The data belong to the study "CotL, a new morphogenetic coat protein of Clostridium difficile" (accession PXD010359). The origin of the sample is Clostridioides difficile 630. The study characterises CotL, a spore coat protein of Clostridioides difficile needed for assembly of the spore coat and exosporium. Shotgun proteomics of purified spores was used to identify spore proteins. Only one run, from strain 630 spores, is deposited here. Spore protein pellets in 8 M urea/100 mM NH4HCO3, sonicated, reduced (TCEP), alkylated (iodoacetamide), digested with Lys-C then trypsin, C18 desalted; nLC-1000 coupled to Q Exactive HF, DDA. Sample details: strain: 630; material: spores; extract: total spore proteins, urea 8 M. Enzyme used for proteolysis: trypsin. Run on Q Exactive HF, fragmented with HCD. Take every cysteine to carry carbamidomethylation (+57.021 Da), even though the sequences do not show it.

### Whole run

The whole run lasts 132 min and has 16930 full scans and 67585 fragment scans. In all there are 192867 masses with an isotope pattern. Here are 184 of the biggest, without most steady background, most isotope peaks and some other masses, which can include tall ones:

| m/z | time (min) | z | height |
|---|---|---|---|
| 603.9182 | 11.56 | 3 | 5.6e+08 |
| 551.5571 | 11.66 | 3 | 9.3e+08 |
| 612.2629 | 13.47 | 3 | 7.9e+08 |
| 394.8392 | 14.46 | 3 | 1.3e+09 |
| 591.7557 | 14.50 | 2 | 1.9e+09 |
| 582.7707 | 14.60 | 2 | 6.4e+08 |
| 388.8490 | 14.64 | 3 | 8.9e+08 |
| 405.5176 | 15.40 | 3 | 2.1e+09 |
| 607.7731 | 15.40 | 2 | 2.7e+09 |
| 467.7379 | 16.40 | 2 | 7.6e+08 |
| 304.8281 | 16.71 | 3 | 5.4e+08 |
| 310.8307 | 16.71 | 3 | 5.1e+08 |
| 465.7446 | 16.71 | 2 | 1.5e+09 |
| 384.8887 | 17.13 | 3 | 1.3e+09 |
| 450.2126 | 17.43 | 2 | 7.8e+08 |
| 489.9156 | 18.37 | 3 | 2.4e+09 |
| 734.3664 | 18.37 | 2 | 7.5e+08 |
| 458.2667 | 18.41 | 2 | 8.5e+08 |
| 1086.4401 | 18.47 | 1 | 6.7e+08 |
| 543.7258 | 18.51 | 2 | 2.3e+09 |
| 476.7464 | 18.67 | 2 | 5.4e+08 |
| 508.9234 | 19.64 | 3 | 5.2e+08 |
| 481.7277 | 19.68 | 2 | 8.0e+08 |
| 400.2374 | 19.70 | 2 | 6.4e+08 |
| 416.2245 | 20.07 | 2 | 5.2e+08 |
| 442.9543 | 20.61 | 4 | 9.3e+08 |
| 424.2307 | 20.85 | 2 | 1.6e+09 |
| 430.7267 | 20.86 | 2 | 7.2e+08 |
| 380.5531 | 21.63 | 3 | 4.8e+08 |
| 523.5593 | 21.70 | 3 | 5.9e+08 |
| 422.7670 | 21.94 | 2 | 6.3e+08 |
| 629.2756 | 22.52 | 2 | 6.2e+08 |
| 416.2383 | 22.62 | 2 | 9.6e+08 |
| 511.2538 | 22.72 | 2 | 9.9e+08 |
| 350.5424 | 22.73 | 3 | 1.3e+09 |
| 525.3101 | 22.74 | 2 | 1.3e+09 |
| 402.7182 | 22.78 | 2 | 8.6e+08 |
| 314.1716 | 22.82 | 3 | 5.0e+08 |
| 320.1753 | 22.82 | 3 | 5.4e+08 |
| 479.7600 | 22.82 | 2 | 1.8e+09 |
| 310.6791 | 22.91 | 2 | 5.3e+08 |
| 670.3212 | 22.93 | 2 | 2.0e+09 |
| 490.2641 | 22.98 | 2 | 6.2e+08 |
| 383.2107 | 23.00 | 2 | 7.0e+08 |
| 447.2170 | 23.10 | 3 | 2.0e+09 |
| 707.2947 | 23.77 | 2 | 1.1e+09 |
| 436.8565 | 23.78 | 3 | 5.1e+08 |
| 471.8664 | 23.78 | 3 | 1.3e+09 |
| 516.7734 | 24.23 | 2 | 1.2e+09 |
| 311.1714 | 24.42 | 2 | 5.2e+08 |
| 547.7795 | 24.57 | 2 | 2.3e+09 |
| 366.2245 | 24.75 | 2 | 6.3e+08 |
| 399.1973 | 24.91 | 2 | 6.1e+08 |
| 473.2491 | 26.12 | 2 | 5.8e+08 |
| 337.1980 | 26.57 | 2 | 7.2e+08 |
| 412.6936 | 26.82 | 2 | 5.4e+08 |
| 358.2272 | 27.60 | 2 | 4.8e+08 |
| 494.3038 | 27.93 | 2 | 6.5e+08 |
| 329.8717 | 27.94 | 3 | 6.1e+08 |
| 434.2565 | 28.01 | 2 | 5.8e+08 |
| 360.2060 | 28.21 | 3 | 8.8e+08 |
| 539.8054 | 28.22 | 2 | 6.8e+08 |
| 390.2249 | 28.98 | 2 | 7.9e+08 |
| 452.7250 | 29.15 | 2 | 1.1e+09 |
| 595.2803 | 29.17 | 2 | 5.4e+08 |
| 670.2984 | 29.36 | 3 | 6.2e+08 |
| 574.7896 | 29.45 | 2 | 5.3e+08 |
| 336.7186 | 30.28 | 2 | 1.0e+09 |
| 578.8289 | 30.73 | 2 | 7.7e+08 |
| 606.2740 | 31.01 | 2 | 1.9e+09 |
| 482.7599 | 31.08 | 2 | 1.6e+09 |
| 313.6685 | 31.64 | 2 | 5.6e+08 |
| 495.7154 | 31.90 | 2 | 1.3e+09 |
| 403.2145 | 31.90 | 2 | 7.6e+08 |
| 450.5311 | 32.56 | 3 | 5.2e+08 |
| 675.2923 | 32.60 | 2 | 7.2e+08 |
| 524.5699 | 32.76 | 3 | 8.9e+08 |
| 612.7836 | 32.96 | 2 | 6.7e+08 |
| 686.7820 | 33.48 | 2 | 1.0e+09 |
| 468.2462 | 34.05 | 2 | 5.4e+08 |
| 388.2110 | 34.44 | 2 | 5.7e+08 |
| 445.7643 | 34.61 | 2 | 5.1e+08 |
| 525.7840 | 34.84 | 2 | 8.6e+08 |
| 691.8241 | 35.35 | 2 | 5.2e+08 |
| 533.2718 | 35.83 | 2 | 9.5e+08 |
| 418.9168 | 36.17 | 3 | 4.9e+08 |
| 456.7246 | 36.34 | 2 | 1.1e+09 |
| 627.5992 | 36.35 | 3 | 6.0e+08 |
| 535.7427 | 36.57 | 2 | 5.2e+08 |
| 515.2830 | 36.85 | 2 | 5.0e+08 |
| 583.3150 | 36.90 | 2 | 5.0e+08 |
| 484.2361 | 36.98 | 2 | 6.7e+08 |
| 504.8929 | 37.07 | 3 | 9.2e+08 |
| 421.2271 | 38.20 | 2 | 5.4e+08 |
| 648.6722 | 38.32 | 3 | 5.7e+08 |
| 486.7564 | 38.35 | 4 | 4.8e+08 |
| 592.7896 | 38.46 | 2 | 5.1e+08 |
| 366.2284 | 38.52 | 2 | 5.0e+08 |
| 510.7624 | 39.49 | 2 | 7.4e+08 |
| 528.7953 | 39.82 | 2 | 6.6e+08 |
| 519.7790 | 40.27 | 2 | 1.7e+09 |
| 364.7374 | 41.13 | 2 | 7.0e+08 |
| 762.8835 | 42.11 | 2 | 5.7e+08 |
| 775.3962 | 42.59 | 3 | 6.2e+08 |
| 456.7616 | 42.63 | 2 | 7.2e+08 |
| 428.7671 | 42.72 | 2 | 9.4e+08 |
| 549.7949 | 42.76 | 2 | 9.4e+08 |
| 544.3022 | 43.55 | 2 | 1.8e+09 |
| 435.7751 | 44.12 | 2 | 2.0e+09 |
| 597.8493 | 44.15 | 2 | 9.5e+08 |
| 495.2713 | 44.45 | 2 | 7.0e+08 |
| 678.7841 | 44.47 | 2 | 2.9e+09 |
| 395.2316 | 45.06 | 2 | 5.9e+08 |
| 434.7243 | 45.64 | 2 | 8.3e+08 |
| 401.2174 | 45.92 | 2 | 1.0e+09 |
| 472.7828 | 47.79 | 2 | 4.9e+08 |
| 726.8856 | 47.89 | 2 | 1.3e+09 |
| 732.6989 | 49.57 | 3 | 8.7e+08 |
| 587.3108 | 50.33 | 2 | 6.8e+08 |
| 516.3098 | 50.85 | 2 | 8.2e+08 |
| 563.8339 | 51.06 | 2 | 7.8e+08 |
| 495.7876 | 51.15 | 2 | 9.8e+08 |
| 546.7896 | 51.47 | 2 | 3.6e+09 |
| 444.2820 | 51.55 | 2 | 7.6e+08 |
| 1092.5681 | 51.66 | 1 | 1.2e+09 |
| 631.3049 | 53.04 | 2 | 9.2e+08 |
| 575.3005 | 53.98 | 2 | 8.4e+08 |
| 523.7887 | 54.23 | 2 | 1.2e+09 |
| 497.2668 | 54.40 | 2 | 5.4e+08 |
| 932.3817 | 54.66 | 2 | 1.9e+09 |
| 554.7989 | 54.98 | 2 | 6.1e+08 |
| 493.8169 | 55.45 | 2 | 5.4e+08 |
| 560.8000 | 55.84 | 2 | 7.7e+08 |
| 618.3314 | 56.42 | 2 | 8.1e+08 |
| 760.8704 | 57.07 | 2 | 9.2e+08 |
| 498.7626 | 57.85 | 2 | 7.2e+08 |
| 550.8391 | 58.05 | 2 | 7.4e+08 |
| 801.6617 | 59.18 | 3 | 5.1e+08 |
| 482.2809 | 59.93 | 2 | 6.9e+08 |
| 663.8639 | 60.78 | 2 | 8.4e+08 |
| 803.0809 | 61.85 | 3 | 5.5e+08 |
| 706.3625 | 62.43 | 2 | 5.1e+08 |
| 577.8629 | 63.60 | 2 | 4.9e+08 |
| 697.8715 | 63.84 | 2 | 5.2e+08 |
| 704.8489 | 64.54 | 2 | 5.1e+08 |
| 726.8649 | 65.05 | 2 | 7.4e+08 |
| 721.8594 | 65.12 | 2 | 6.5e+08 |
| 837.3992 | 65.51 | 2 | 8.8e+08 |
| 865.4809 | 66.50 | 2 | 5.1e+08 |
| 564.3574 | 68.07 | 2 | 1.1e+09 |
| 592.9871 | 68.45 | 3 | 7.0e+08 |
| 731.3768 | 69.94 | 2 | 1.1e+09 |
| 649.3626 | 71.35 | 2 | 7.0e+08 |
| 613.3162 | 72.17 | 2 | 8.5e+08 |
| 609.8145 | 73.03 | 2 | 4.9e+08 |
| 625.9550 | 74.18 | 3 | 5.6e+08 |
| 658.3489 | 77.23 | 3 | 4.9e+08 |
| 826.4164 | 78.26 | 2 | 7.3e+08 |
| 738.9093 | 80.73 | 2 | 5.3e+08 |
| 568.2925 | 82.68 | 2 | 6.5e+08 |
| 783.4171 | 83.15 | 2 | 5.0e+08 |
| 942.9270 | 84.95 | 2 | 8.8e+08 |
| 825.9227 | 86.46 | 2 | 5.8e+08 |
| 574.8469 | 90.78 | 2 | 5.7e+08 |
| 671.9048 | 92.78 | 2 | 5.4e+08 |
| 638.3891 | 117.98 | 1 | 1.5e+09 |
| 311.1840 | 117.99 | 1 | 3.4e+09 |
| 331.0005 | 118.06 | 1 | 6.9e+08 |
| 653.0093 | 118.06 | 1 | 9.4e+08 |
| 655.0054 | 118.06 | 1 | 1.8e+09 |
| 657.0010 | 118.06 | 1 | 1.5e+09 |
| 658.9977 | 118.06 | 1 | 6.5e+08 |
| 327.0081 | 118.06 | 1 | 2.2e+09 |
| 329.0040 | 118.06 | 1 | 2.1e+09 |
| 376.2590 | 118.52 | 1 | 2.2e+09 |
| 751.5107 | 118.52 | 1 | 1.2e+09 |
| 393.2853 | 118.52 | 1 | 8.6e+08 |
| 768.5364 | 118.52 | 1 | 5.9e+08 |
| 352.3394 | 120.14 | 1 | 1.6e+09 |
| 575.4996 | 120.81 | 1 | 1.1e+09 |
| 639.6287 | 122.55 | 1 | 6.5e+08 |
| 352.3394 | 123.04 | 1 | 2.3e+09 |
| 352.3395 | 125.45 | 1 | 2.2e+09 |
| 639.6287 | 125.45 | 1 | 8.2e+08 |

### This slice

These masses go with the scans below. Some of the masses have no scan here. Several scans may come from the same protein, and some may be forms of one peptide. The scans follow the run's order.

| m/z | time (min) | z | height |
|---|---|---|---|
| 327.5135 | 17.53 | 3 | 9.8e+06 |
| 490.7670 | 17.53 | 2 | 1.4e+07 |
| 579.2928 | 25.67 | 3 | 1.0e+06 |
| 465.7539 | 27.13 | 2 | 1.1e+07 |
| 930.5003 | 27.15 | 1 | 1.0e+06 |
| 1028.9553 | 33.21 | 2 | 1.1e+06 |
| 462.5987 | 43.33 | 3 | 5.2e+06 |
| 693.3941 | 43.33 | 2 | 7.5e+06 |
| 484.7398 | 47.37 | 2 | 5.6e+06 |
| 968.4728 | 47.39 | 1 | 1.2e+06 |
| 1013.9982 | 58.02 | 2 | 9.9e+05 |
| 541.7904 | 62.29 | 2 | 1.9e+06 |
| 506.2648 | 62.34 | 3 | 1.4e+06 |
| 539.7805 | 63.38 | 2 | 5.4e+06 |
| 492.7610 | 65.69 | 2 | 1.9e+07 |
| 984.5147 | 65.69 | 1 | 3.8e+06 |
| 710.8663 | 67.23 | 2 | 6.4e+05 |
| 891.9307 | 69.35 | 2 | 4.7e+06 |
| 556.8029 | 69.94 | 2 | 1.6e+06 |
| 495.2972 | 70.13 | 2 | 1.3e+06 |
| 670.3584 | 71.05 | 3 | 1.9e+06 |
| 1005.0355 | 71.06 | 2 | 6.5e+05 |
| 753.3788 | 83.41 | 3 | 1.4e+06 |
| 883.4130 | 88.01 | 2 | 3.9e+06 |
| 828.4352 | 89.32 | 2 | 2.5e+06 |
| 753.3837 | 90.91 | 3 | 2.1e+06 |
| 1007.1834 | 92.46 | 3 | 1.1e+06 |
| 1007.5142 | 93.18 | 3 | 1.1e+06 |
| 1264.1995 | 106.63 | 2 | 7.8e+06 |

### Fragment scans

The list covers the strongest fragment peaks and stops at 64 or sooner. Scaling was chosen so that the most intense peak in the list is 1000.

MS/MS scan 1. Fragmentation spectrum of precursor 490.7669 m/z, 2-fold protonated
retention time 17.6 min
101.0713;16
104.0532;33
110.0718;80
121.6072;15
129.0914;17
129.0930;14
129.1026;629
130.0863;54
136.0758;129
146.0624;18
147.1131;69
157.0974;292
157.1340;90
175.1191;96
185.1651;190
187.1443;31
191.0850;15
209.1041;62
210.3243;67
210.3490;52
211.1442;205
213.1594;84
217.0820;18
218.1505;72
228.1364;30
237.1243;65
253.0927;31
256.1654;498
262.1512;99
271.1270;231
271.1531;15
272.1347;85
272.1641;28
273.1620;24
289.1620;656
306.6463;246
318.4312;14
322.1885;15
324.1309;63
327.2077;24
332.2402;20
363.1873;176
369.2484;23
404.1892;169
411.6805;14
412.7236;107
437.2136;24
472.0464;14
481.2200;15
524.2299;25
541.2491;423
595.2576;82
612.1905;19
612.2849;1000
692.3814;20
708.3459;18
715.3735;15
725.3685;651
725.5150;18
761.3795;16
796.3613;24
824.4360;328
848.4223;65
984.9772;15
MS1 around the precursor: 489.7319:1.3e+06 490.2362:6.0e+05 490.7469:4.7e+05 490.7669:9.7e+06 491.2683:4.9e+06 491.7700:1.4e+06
Identified fragments:
mz,ion
175.1191,y1+
289.1620,y2+
404.1892,y3+
541.2491,y4+
271.1270,y4++
612.2849,y5+
306.6463,y5++
725.3685,y6+
363.1873,y6++
824.4360,y7+
412.7236,y7++
157.0974,b2+
256.1654,b3+
369.2484,b4+
271.1531,y2-H2O+
272.1347,y2-NH3+
595.2576,y5-NH3+
708.3459,y6-NH3+
129.1026,a2+
185.1651,VI-CO internal
209.1041,AH internal
213.1594,VI internal
253.0927,HD internal
322.1885,IAH internal
324.1309,AHD internal
437.2136,IAHD internal
110.0718,immonium H
Plausible peptides: {"GVVIAHDNR": "99%"}

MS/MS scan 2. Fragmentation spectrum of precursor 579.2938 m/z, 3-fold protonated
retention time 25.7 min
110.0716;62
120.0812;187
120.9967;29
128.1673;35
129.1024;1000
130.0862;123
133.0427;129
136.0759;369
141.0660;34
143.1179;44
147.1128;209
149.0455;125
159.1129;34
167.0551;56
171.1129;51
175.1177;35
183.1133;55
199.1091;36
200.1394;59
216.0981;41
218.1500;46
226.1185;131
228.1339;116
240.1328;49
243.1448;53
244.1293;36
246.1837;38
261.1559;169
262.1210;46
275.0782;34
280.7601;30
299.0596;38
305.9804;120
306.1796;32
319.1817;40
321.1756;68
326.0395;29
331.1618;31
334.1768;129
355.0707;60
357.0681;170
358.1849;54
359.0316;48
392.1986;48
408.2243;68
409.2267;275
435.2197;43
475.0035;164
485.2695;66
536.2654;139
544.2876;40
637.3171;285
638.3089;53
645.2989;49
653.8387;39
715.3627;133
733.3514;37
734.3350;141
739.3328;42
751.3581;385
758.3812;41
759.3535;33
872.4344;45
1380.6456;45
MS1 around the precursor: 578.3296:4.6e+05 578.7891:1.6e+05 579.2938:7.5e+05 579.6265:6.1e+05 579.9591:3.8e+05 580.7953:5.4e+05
Identified fragments:
mz,ion
147.1128,y1+
321.1756,y3+
435.2197,y4+
536.2654,y5+
637.3171,y6+
751.3581,y7+
1380.6456,y12+
228.1339,b2+
485.2695,b4+
758.3812,b6+
872.4344,b7+
129.1024,y1-H2O+
130.0862,y1-NH3+
733.3514,y7-H2O+
734.3350,y7-NH3+
200.1394,a2+
133.0427,immonium C(cam)
Plausible peptides: {"INKEICNLNTTNSSK": "99%"}

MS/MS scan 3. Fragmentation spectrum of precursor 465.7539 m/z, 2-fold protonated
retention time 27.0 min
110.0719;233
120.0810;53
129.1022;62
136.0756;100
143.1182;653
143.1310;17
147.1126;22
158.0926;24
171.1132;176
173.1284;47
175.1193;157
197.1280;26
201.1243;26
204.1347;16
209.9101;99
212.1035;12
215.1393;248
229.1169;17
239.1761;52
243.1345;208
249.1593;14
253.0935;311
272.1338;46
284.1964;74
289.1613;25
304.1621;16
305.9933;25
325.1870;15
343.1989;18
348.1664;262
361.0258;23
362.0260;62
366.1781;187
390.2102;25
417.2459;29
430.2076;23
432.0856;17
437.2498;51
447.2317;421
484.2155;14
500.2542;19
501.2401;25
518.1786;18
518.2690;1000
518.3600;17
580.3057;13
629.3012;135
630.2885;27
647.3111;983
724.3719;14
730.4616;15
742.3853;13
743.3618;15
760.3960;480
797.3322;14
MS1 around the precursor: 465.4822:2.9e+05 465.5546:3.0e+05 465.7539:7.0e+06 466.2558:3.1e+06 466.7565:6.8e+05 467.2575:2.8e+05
Identified fragments:
mz,ion
175.1193,y1+
289.1613,y2+
390.2102,y3+
447.2317,y4+
518.2690,y5+
647.3111,y6+
760.3960,y7+
171.1132,b2+
284.1964,b3+
158.0926,y1-NH3+
272.1338,y2-NH3+
430.2076,y4-NH3+
500.2542,y5-H2O+
501.2401,y5-NH3+
629.3012,y6-H2O+
630.2885,y6-NH3+
742.3853,y7-H2O+
143.1182,a2+
215.1393,IE-CO internal
243.1345,IE internal
Plausible peptides: {"GIIEAGTNR": "99%"}

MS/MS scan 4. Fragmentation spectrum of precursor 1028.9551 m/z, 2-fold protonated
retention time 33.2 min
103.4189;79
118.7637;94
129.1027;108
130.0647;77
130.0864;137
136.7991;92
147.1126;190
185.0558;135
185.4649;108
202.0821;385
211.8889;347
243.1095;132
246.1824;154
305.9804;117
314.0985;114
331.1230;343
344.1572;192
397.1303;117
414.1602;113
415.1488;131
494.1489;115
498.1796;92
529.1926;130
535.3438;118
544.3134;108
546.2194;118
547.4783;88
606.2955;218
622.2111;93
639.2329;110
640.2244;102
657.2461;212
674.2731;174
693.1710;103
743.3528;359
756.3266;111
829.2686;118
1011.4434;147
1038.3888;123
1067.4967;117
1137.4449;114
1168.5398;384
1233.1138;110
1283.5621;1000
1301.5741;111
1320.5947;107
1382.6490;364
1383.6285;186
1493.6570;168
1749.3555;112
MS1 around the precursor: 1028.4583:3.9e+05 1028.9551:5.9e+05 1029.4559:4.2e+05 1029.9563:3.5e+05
Identified fragments: -
Plausible peptides: no reliable match

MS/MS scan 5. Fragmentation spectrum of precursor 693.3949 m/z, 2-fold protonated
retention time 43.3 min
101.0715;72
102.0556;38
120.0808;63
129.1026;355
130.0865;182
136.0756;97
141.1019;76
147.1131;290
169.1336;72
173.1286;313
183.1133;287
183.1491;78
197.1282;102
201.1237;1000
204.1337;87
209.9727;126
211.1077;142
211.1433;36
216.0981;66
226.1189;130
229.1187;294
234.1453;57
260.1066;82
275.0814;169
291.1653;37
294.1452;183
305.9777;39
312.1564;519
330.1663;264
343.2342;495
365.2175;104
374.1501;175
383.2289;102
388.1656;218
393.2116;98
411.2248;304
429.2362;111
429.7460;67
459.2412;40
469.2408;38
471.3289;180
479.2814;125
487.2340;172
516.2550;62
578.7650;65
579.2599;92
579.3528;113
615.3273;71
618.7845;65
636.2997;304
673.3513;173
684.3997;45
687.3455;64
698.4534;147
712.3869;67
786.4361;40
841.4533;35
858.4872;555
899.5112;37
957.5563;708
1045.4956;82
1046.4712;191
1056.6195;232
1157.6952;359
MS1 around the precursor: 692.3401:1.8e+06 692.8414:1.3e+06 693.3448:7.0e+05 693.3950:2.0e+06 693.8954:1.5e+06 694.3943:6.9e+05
Identified fragments:
mz,ion
147.1131,y1+
343.2342,y3+
471.3289,y4+
698.4534,y6+
858.4872,y7+
429.7460,y7++
957.5563,y8+
479.2814,y8++
1056.6195,y9+
229.1187,b2+
330.1663,b3+
429.2362,b4+
129.1026,y1-H2O+
130.0865,y1-NH3+
841.4533,y7-NH3+
211.1077,b2-H2O+
312.1564,b3-H2O+
411.2248,b4-H2O+
102.0556,a1+
201.1237,a2+
169.1336,PV-CO internal
197.1282,PV internal
260.1066,VC internal
275.0814,CN internal
374.1501,VCN internal
388.1656,CNL internal
487.2340,VCNL internal
Plausible peptides: {"EVTVVCNLKPVK": "99%"}

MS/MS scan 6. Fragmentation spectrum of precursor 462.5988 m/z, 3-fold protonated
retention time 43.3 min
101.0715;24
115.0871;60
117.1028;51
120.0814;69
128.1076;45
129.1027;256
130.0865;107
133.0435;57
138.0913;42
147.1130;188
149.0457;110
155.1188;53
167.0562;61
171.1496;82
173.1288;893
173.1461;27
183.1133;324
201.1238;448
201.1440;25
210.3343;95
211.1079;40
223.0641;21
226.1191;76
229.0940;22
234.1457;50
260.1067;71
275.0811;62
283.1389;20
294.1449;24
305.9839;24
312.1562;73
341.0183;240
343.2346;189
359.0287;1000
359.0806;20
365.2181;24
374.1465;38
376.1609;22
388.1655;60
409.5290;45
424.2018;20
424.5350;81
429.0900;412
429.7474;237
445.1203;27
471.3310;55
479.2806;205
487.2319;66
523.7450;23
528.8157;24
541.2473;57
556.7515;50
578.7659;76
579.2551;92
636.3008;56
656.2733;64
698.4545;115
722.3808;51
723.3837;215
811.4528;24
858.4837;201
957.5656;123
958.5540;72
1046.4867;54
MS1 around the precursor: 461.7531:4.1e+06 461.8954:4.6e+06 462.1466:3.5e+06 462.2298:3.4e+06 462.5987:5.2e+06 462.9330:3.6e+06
The same neutral mass as scan 5, in a different charge state and at about the same time. Shared peaks include scan 5's y1+, y3+, y4+, y6+, y7+, y7++, y8+ and y8++.
Identified fragments:
mz,ion
147.1130,y1+
343.2346,y3+
471.3310,y4+
698.4545,y6+
858.4837,y7+
429.7474,y7++
957.5656,y8+
479.2806,y8++
528.8157,y9++
129.1027,y1-H2O+
130.0865,y1-NH3+
211.1079,b2-H2O+
312.1562,b3-H2O+
201.1238,a2+
374.1465,VCN internal
388.1655,CNL internal
487.2319,VCNL internal
133.0435,immonium C(cam)
Plausible peptides: {"EVTVVCNLKPVK": "99%"}

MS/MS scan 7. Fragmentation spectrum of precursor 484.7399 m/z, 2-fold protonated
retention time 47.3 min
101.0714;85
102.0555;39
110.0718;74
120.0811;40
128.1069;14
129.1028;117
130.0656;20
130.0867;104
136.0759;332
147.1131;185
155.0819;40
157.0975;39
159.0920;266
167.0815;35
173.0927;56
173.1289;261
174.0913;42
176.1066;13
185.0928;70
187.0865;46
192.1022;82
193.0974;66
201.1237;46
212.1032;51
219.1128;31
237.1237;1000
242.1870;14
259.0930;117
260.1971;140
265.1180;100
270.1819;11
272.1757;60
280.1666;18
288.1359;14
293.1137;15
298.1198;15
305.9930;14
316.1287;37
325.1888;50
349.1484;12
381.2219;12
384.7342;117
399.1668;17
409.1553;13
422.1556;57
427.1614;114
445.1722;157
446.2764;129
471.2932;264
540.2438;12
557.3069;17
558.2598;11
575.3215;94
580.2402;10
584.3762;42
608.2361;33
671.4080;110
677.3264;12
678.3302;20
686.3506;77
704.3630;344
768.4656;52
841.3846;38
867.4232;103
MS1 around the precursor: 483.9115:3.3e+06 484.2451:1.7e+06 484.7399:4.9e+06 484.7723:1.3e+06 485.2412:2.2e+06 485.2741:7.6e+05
Identified fragments:
mz,ion
147.1131,y1+
260.1971,y2+
446.2764,y3+
575.3215,y4+
704.3630,y5+
867.4232,y6+
265.1180,b2+
129.1028,y1-H2O+
130.0867,y1-NH3+
242.1870,y2-H2O+
557.3069,y4-H2O+
686.3506,y5-H2O+
237.1237,a2+
259.0930,EE internal
288.1359,EW-CO internal
293.1137,YE internal
298.1198,EW-H2O internal
316.1287,EW internal
422.1556,YEE internal
427.1614,EEW-H2O internal
445.1722,EEW internal
558.2598,EEWI internal
608.2361,YEEW internal
102.0555,immonium E
136.0759,immonium Y
159.0920,immonium W
Plausible peptides: {"TYEEWIK": "99%"}

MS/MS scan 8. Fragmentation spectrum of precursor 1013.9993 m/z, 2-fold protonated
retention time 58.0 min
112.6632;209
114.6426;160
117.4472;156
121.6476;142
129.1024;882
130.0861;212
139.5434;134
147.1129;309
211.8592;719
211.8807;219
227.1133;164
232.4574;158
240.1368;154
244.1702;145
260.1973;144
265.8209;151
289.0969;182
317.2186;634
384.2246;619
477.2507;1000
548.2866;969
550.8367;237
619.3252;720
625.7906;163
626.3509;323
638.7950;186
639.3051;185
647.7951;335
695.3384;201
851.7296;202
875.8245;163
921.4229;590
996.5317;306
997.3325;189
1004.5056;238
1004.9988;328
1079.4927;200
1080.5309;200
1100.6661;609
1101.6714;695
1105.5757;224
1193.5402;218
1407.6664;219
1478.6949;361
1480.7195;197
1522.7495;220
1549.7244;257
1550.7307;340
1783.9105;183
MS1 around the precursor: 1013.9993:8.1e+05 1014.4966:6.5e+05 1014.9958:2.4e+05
Identified fragments:
mz,ion
147.1129,y1+
260.1973,y2+
317.2186,y3+
477.2507,y4+
548.2866,y5+
619.3252,y6+
1105.5757,y11+
921.4229,b7+
1079.4927,b9+
1193.5402,b10+
647.7951,b11++
1407.6664,b12+
1478.6949,b13+
1549.7244,b14+
129.1024,y1-H2O+
130.0861,y1-NH3+
227.1133,b2-NH3+
638.7950,b11-H2O++
695.3384,b12-H2O++
1004.5056,parent-H2O++
289.0969,ACG internal
1004.9988,parent-H2O++ iso1
1550.7307,b14+ iso1
Plausible peptides: {"SRQFCIESANTLAACGIK selected as M+1": "99%"}

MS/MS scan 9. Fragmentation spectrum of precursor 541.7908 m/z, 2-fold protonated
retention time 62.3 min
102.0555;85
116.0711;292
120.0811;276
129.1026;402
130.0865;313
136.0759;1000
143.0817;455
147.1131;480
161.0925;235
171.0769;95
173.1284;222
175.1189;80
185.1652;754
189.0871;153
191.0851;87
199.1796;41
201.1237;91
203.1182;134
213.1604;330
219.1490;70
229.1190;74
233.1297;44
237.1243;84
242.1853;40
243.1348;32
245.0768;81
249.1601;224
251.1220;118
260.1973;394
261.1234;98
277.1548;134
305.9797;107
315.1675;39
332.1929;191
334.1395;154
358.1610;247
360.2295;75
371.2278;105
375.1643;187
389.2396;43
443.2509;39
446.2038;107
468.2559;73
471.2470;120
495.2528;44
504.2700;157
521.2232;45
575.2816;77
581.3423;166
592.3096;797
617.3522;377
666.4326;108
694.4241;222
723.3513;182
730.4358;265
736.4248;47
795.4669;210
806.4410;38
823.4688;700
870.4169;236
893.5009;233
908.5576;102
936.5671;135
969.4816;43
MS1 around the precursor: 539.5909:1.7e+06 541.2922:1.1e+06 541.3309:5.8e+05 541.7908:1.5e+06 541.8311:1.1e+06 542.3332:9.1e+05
Identified fragments:
mz,ion
147.1131,y1+
332.1929,y3+
495.2528,y4+
592.3096,y5+
723.3513,y6+
870.4169,y7+
969.4816,y8+
213.1604,b2+
360.2295,b3+
129.1026,y1-H2O+
130.0865,y1-NH3+
201.1237,y2-NH3+
315.1675,y3-NH3+
575.2816,y5-NH3+
185.1652,a2+
375.1643,PYN internal
446.2038,PYNA internal
120.0811,immonium F
136.0759,immonium Y
Plausible peptides: {"IVFMPYNAK": "99%"}

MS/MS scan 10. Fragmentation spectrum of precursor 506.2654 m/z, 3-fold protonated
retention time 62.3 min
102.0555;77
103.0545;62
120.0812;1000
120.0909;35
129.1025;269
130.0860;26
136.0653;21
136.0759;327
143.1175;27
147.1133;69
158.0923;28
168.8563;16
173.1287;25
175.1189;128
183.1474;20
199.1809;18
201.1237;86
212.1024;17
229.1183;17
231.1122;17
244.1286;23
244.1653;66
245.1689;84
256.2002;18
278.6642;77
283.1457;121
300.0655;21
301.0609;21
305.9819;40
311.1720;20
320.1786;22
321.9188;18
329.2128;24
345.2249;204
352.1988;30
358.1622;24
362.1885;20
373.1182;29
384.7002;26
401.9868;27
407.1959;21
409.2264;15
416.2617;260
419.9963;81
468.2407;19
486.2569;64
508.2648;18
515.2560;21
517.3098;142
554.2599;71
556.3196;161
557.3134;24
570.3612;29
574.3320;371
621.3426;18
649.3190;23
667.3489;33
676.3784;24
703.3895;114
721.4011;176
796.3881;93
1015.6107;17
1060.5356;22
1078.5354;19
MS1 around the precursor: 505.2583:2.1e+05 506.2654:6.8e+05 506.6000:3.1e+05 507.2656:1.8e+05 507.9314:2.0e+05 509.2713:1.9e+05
Identified fragments:
mz,ion
175.1189,y1+
345.2249,y3+
416.2617,y4+
517.3098,y5+
574.3320,y6+
721.4011,y7+
554.2599,b4+
667.3489,b5+
796.3881,b6+
158.0923,y1-NH3+
556.3196,y6-H2O+
278.6642,y6-H2O++
703.3895,y7-H2O+
352.1988,y7-H2O++
1060.5356,y10-H2O+
283.1457,a2+
201.1237,DL-CO internal
229.1183,DL internal
244.1286,KD internal
358.1622,DLE internal
407.1959,YKD internal
486.2569,KDLE internal
102.0555,immonium E
120.0812,immonium F
136.0759,immonium Y
Plausible peptides: {"FYKDLEFGTAGLR": "99%"}

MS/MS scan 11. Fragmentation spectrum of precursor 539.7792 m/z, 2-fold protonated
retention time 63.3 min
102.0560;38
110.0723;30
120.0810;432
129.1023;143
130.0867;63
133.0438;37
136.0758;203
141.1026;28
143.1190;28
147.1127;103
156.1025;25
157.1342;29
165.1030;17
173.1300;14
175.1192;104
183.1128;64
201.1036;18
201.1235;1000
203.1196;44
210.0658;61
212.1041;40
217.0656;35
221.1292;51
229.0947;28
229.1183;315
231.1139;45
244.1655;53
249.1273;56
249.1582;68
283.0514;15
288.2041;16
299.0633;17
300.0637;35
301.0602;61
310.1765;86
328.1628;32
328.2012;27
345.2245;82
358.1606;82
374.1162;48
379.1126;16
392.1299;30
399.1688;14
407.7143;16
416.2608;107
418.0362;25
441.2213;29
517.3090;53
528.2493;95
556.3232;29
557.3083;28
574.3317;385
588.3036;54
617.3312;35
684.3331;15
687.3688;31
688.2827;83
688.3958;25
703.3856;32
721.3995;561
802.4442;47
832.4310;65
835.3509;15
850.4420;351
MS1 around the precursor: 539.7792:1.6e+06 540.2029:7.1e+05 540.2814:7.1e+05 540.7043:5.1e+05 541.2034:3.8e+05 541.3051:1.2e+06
Relative to scan 10, the neutral mass is about 438.23 Da lighter. Shared peaks include scan 10's y1+, y3+, y4+, y5+, y6+ and y7+. Moved by the same mass: that scan's b5+ to 229.1183 (b2+ here), b6+ to 358.1606 (b3+ here).
Identified fragments:
mz,ion
175.1192,y1+
288.2041,y2+
345.2245,y3+
416.2608,y4+
517.3090,y5+
574.3317,y6+
721.3995,y7+
850.4420,y8+
229.1183,b2+
358.1606,b3+
328.2012,y3-NH3+
556.3232,y6-H2O+
557.3083,y6-NH3+
703.3856,y7-H2O+
832.4310,y8-H2O+
201.1235,a2+
102.0560,immonium E
120.0810,immonium F
Plausible peptides: {"DLEFGTAGLR": "99%"}

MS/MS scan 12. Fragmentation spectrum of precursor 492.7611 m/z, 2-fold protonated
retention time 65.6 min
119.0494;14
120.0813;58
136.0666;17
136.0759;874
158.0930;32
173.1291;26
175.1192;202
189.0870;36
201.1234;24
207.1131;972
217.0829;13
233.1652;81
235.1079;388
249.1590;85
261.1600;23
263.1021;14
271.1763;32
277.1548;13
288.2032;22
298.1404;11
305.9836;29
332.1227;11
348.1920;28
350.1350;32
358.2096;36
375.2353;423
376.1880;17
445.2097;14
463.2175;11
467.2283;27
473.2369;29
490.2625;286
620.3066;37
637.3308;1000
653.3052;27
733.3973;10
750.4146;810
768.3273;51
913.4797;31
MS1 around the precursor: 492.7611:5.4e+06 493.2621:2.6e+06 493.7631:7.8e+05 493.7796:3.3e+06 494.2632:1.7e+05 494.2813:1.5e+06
Identified fragments:
mz,ion
175.1192,y1+
288.2032,y2+
375.2353,y3+
490.2625,y4+
637.3308,y5+
750.4146,y6+
913.4797,y7+
235.1079,b2+
348.1920,b3+
158.0930,y1-NH3+
271.1763,y2-NH3+
358.2096,y3-NH3+
473.2369,y4-NH3+
620.3066,y5-NH3+
207.1131,a2+
173.1291,SL-CO internal
201.1234,SL internal
233.1652,IF-CO internal
249.1590,YI-CO internal
261.1600,IF internal
263.1021,FD internal
277.1548,YI internal
332.1227,FDS-H2O internal
350.1350,FDS internal
376.1880,IFD internal
463.2175,IFDS internal
120.0813,immonium F
136.0759,immonium Y
Plausible peptides: {"AYIFDSLR": "99%"}

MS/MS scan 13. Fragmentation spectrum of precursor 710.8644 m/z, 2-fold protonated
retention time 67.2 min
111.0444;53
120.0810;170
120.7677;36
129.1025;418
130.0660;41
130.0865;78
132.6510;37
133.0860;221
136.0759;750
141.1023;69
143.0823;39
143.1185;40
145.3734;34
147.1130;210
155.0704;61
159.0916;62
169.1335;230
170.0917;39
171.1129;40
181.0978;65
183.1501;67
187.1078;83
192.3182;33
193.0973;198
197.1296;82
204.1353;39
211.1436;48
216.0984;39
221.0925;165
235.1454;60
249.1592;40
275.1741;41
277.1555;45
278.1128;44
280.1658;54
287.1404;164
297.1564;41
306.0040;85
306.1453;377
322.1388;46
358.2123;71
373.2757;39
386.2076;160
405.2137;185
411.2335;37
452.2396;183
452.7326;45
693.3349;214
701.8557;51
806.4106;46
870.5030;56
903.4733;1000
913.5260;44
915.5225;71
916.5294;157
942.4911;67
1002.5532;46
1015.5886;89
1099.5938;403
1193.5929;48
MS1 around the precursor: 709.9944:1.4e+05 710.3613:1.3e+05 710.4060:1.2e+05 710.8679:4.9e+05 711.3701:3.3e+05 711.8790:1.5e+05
Identified fragments:
mz,ion
693.3349,y6+
903.4733,y8+
452.2396,y8++
1099.5938,y10+
221.0925,b2+
322.1388,b3+
193.0973,a2+
701.8557,parent-H2O++
169.1335,PV-CO internal
183.1501,PI-CO internal
187.1078,SV internal
197.1296,PV internal
211.1436,PI internal
136.0759,immonium Y
Plausible peptides: {"GYTPVPISVNMSR": "75%"}

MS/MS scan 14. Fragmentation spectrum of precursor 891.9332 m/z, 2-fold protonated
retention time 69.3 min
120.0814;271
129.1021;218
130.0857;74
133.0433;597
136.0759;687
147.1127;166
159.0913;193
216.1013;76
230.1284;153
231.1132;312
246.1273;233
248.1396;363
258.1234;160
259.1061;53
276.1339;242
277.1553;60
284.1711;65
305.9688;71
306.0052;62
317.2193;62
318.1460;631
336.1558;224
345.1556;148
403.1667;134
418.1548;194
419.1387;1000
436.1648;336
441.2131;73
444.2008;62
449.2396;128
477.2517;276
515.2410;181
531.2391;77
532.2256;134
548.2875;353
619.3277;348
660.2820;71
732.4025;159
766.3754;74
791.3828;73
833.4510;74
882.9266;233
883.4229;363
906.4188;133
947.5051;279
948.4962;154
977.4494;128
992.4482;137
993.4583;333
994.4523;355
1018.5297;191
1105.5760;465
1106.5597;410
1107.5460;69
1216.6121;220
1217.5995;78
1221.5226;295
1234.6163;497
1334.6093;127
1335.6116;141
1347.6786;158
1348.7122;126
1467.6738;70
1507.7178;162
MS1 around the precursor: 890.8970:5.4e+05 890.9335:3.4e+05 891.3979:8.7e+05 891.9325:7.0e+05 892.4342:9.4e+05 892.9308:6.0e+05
Identified fragments:
mz,ion
147.1127,y1+
317.2193,y3+
477.2517,y4+
548.2875,y5+
619.3277,y6+
732.4025,y7+
833.4510,y8+
947.5051,y9+
1018.5297,y10+
1105.5760,y11+
1234.6163,y12+
1347.6786,y13+
1507.7178,y14+
276.1339,b2+
436.1648,b3+
129.1021,y1-H2O+
130.0857,y1-NH3+
1216.6121,y12-H2O+
1217.5995,y12-NH3+
258.1234,b2-H2O+
259.1061,b2-NH3+
418.1548,b3-H2O+
419.1387,b3-NH3+
531.2391,b4-H2O+
532.2256,b4-NH3+
660.2820,b5-H2O+
248.1396,a2+
882.9266,parent-H2O++
883.4229,parent-NH3++
403.1667,CIE internal
120.0814,immonium F
133.0433,immonium C(cam)
Plausible peptides: {"QFCIESANTLAACGIK": "99%"}
Likely interfering peptide: ATYLIDEADYIACHK/2 at m/z 891.92, with y2+ 284.1711, b3+ 336.1558, y3+ 444.2008, b4+ 449.2396, y4+ 515.2410, y6+ 791.3828, y7+ 906.4188, y8+ 977.4494, y10+ 1221.5226, y11+ 1334.6093

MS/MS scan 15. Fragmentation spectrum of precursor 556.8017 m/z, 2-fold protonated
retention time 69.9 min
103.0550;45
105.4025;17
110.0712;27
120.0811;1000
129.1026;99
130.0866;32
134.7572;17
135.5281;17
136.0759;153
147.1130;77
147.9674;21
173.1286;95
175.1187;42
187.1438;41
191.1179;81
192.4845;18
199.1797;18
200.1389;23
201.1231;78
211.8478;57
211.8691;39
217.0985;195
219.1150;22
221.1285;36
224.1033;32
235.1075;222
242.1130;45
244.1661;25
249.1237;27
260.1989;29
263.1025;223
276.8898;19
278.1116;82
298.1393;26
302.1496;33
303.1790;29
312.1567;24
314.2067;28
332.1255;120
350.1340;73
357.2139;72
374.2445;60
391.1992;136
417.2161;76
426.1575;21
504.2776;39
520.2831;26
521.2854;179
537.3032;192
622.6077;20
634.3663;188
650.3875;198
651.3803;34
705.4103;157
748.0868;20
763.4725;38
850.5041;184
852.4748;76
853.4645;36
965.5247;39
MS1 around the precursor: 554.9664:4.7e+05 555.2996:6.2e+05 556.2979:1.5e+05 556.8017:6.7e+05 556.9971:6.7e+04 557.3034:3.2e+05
Identified fragments:
mz,ion
147.1130,y1+
260.1989,y2+
374.2445,y3+
537.3032,y4+
650.3875,y5+
763.4725,y6+
850.5041,y7+
965.5247,y8+
263.1025,b2+
350.1340,b3+
129.1026,y1-H2O+
130.0866,y1-NH3+
357.2139,y3-NH3+
332.1255,b3-H2O+
235.1075,a2+
173.1286,SL-CO internal
201.1231,SL internal
278.1116,YN internal
314.2067,SLI internal
391.1992,IYN internal
120.0811,immonium F
136.0759,immonium Y
Plausible peptides: {"FDSLIYNLK": "99%"}

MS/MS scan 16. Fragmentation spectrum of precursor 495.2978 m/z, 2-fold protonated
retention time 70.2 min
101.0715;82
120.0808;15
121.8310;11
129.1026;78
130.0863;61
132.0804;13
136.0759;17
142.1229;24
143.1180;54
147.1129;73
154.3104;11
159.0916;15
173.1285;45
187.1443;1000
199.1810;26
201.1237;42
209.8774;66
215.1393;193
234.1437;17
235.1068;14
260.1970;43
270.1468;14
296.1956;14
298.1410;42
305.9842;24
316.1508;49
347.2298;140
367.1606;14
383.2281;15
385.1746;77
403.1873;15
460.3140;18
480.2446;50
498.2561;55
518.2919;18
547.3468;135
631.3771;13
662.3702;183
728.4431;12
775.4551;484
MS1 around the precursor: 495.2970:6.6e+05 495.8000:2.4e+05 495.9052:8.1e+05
Identified fragments:
mz,ion
147.1129,y1+
260.1970,y2+
347.2298,y3+
460.3140,y4+
547.3468,y5+
662.3702,y6+
775.4551,y7+
215.1393,b2+
129.1026,y1-H2O+
130.0863,y1-NH3+
187.1443,a2+
173.1285,SI-CO internal
201.1237,SI internal
298.1410,LDS-H2O internal
316.1508,LDS internal
Plausible peptides: {"TLLDSISIK": "99%"}

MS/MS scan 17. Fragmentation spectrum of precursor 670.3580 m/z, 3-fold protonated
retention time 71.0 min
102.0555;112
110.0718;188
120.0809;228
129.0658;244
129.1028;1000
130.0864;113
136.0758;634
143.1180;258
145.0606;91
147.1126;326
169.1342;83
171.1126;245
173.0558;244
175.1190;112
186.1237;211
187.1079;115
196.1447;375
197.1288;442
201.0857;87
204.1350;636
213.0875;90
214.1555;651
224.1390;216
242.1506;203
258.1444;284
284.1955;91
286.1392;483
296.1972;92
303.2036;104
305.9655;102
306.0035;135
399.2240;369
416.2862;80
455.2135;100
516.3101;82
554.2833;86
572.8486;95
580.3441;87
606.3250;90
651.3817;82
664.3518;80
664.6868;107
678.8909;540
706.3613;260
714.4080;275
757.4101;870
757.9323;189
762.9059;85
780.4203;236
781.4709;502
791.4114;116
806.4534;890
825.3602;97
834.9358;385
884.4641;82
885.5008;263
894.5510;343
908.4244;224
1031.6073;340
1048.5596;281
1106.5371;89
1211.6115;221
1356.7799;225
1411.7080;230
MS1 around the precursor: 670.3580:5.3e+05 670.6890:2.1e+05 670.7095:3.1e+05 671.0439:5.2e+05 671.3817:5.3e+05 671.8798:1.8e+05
Identified fragments:
mz,ion
147.1126,y1+
204.1350,y2+
303.2036,y3+
416.2862,y4+
757.4101,y7+
885.5008,y8+
1048.5596,y9+
1211.6115,y10+
606.3250,y10++
1411.7080,y12+
706.3613,y12++
762.9059,y13++
791.4114,y14++
834.9358,y15++
884.4641,y16++
242.1506,b2+
129.1028,y1-H2O+
130.0864,y1-NH3+
186.1237,y2-H2O+
187.1079,y2-NH3+
224.1390,b2-H2O+
580.3441,b6-H2O+
651.3817,b7-H2O+
780.4203,b8-H2O+
1106.5371,b10-H2O+
214.1555,a2+
664.3518,parent-H2O+++
664.6868,parent-NH3+++
143.1180,GI-CO internal
145.0606,SG internal
171.1126,GI internal
201.0857,AE internal
258.1444,SGI internal
455.2135,PEDL internal
554.2833,PEDLV internal
102.0555,immonium E
136.0758,immonium Y
Plausible peptides: {"QIVSGIAEYYKPEDLVGK": "99%"}

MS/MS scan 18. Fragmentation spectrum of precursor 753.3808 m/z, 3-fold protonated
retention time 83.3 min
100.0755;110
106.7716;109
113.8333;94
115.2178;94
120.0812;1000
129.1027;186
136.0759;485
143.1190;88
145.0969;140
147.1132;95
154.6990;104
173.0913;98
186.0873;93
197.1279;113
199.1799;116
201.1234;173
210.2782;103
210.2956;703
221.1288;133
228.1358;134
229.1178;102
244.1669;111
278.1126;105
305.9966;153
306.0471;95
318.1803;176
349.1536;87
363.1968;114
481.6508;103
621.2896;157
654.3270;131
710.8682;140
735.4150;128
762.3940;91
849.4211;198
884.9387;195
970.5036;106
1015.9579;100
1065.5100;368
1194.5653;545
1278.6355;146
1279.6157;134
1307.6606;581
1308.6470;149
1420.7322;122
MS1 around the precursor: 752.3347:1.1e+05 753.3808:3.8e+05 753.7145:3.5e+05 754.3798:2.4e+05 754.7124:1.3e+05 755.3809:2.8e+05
Identified fragments:
mz,ion
363.1968,y3+
621.2896,y5+
1065.5100,y9+
1194.5653,y10+
654.3270,y11++
1420.7322,y12+
710.8682,y12++
849.4211,y14++
884.9387,y15++
173.0913,b2+
1307.6606,b12+
145.0969,a2+
186.0873,AN internal
278.1126,NY internal
318.1803,FGL internal
349.1536,ANY internal
120.0812,immonium F
136.0759,immonium Y
Plausible peptides: {"ATFGLANYILENTTKEETSR": "99%"}

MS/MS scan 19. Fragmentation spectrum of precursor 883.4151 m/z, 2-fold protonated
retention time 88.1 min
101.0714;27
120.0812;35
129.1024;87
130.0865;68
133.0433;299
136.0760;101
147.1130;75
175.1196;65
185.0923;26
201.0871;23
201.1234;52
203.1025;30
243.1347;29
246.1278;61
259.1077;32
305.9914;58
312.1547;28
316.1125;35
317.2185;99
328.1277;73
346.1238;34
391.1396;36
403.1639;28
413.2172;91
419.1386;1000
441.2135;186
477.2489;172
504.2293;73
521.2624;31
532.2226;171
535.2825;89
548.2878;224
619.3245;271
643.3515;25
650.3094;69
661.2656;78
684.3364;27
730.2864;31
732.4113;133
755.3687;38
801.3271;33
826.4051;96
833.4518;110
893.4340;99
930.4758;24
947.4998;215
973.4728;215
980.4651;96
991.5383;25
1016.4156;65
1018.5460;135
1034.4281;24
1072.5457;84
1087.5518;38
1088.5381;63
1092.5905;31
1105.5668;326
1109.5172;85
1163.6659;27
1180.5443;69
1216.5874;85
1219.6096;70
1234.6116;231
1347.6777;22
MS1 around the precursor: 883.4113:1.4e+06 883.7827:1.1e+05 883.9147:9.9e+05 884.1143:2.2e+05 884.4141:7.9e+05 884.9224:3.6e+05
Compared with scan 14, the neutral mass is about 17.04 Da lighter. Shared peaks include that scan's y4+, y5+, y6+, y7+, y8+, y9+, y11+ and y12+. Shifted by that mass: that scan's b3+ to 419.1386.
Identified fragments:
mz,ion
147.1130,y1+
317.2185,y3+
477.2489,y4+
548.2878,y5+
619.3245,y6+
732.4113,y7+
833.4518,y8+
947.4998,y9+
1105.5668,y11+
1234.6116,y12+
259.1077,b2+
419.1386,b3+
532.2226,b4+
661.2656,b5+
1034.4281,b9+
129.1024,y1-H2O+
130.0865,y1-NH3+
930.4758,y9-NH3+
1087.5518,y11-H2O+
1088.5381,y11-NH3+
730.2864,b6-H2O+
801.3271,b7-H2O+
1016.4156,b9-H2O+
391.1396,a3+
504.2293,a4+
243.1347,IE internal
403.1639,CIE internal
101.0714,immonium Q
120.0812,immonium F
133.0433,immonium C(cam)
Plausible peptides: {"(-17.03)-QFCIESANTLAACGIK": "99%"}

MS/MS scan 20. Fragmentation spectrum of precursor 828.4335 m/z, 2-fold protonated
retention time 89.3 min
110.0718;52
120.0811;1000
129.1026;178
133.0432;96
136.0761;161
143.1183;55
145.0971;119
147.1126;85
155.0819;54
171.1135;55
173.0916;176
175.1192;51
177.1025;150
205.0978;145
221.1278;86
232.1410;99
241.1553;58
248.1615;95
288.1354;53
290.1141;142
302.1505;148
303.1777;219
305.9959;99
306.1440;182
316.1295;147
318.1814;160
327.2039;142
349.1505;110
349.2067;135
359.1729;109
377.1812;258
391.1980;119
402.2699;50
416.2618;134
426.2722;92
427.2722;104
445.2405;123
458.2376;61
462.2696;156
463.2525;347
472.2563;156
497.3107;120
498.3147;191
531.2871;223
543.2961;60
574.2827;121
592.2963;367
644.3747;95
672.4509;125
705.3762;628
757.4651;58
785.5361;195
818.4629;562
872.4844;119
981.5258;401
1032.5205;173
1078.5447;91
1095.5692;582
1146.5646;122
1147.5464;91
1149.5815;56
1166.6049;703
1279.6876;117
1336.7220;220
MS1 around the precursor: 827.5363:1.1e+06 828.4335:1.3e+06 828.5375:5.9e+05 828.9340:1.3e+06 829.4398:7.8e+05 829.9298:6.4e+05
Relative to scan 18, this peptide measures about 602.27 Da lighter. Recurring here: that scan's b2+. Shifted by that mass: scan 18's y9+ to 463.2525 (y4+ here), y10+ to 592.2963 (y5+ here), y12+ to 818.4629 (y7+ here).
Identified fragments:
mz,ion
147.1126,y1+
248.1615,y2+
349.2067,y3+
463.2525,y4+
592.2963,y5+
705.3762,y6+
818.4629,y7+
981.5258,y8+
1095.5692,y9+
1166.6049,y10+
1279.6876,y11+
1336.7220,y12+
173.0916,b2+
377.1812,b4+
129.1026,y1-H2O+
445.2405,y4-H2O+
574.2827,y5-H2O+
1078.5447,y9-NH3+
1149.5815,y10-NH3+
155.0819,b2-H2O+
302.1505,b3-H2O+
359.1729,b4-H2O+
472.2563,b5-H2O+
543.2961,b6-H2O+
145.0971,a2+
143.1183,GL-CO internal
171.1135,GL internal
177.1025,FG-CO internal
205.0978,FG internal
288.1354,TFG-H2O internal
306.1440,TFG internal
318.1814,FGL internal
349.1505,ANY internal
391.1980,NYI internal
120.0811,immonium F
136.0761,immonium Y
Plausible peptides: {"ATFGLANYILENTTK": "99%"}

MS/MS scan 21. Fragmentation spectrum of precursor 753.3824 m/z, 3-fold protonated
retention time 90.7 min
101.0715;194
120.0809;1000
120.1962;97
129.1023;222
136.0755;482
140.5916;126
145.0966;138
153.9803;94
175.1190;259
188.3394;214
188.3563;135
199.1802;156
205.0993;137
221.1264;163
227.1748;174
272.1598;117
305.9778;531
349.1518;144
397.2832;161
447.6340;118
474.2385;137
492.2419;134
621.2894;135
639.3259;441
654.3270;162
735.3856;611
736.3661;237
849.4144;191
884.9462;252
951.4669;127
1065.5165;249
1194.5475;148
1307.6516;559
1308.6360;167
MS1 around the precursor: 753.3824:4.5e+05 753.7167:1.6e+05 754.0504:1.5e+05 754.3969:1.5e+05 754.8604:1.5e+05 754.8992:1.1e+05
Same precursor as scan 18, but 7 min later. Recurring here: scan 18's b12+, y5+, y9+, y10+, y11++, y14++ and y15++.
Identified fragments:
mz,ion
175.1190,y1+
492.2419,y4+
621.2894,y5+
951.4669,y8+
1065.5165,y9+
1194.5475,y10+
654.3270,y11++
849.4144,y14++
884.9462,y15++
1307.6516,b12+
474.2385,y4-H2O+
145.0966,a2+
199.1802,IL-CO internal
205.0993,FG internal
227.1748,IL internal
349.1518,ANY internal
120.0809,immonium F
136.0755,immonium Y
Plausible peptides: {"ATFGLANYILENTTKEETSR": "90%"}

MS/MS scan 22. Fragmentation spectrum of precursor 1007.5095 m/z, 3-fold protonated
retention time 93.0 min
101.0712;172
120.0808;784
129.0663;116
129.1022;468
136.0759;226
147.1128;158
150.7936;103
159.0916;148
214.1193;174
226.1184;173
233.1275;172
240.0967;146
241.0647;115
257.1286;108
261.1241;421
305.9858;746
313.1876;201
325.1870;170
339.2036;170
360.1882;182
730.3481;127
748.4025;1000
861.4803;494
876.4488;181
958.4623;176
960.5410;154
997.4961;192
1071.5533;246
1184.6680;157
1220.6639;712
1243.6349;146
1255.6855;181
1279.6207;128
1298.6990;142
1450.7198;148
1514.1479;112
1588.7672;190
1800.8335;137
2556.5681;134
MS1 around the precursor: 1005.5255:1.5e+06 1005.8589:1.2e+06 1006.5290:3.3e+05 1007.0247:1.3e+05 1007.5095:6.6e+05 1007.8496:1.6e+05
Identified fragments:
mz,ion
147.1128,y1+
748.4025,y7+
861.4803,y8+
960.5410,y9+
1220.6639,y11+
958.4623,b9+
1071.5533,b10+
1184.6680,b11+
1255.6855,b12+
129.1022,y1-H2O+
129.0663,AG internal
233.1275,PY-CO internal
261.1241,PY internal
313.1876,LAAG internal
360.1882,PYV internal
101.0712,immonium Q
120.0808,immonium F
136.0759,immonium Y
Plausible peptides: {"LRGVESQGMILAAGDDGEPYVLPFTQGAK selected as M+1": "90%"}

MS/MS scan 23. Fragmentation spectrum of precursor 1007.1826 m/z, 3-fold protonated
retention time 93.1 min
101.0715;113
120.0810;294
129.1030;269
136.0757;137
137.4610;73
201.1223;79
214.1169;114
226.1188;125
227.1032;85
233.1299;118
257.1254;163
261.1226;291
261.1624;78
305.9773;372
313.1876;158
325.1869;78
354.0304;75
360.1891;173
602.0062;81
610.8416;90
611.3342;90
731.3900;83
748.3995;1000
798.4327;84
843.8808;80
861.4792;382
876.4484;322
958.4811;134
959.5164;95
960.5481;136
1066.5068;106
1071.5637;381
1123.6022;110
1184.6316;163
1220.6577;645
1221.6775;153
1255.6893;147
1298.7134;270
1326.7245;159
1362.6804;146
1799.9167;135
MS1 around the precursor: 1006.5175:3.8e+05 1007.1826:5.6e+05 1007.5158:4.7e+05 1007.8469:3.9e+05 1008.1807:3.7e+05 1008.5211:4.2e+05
Identified fragments:
mz,ion
748.3995,y7+
861.4792,y8+
960.5481,y9+
1123.6022,y10+
1220.6577,y11+
610.8416,y11++
958.4811,b9+
1071.5637,b10+
1184.6316,b11+
1255.6893,b12+
1326.7245,b13+
129.1030,y1-H2O+
201.1223,y2-NH3+
227.1032,EP internal
233.1299,PY-CO internal
257.1254,QGA internal
261.1226,PY internal
313.1876,LAAG internal
360.1891,PYV internal
101.0715,immonium Q
120.0810,immonium F
136.0757,immonium Y
Plausible peptides: {"LRGVESQGMILAAGDDGEPYVLPFTQGAK": "90%"}

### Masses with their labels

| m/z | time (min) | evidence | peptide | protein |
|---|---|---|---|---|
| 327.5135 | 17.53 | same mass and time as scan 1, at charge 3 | GVVIAHDNR | pgm |
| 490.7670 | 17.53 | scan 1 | GVVIAHDNR | pgm |
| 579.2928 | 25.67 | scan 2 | INKEICNLNTTNSSK | Signaling protein (Q18C57) |
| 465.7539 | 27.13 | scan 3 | GIIEAGTNR | pgm |
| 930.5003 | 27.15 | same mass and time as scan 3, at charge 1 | GIIEAGTNR | pgm |
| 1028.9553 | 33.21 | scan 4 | unknown | - |
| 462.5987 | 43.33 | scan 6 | EVTVVCNLKPVK | metG |
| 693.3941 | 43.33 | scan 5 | EVTVVCNLKPVK | metG |
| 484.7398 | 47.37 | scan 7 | TYEEWIK | pgm |
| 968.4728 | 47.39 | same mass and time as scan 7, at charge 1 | TYEEWIK | pgm |
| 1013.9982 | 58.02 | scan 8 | SRQFCIESANTLAACGIK selected as M+1 | pgm |
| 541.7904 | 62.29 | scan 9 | IVFMPYNAK | CDP-glycerol:Poly(Glycerophosphate) glycerophosphotransferase (Q18CY0) |
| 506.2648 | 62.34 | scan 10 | FYKDLEFGTAGLR | pgm |
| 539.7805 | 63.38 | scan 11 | DLEFGTAGLR | pgm |
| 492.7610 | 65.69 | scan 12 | AYIFDSLR | pgm |
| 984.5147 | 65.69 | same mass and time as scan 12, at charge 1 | AYIFDSLR | pgm |
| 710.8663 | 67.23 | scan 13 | GYTPVPISVNMSR (uncertain) | Signaling protein (Q18C57), if the peptide is right |
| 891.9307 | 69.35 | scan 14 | QFCIESANTLAACGIK | pgm |
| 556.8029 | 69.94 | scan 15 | FDSLIYNLK | CDP-glycerol:Poly(Glycerophosphate) glycerophosphotransferase (Q18CY0) |
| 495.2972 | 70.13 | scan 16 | TLLDSISIK | CDP-glycerol:Poly(Glycerophosphate) glycerophosphotransferase (Q18CY0) |
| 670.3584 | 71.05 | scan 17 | QIVSGIAEYYKPEDLVGK | metG |
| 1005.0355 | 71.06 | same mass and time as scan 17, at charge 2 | QIVSGIAEYYKPEDLVGK | metG |
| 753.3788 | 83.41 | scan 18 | ATFGLANYILENTTKEETSR | pgm |
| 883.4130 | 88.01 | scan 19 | (-17.03)-QFCIESANTLAACGIK | pgm |
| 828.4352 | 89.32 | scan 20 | ATFGLANYILENTTK | pgm |
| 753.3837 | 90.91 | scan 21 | ATFGLANYILENTTKEETSR | pgm |
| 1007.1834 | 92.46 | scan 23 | LRGVESQGMILAAGDDGEPYVLPFTQGAK | metG |
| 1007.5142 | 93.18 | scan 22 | LRGVESQGMILAAGDDGEPYVLPFTQGAK selected as M+1 | metG |
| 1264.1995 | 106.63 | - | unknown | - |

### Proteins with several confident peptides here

- Scans 1, 3, 7, 8, 10, 11, 12, 14, 18, 19, 20 and 21: 10 peptides of Phosphoglucomutase (pgm, Q186D0). These scans cover residues 6-12, 38-59, 68-96 and 99-124 of its 565 residues.
- Scans 5, 6, 17, 22 and 23: 3 peptides of Methionine--tRNA ligase (metG, Q181D9). These scans cover residues 581-639 of its 645 residues.
- Scans 9, 15 and 16: 3 peptides of CDP-glycerol:Poly(Glycerophosphate) glycerophosphotransferase (CD630_02440, Q18CY0). These scans cover residues 110-118, 279-287 and 365-373 of its 494 residues.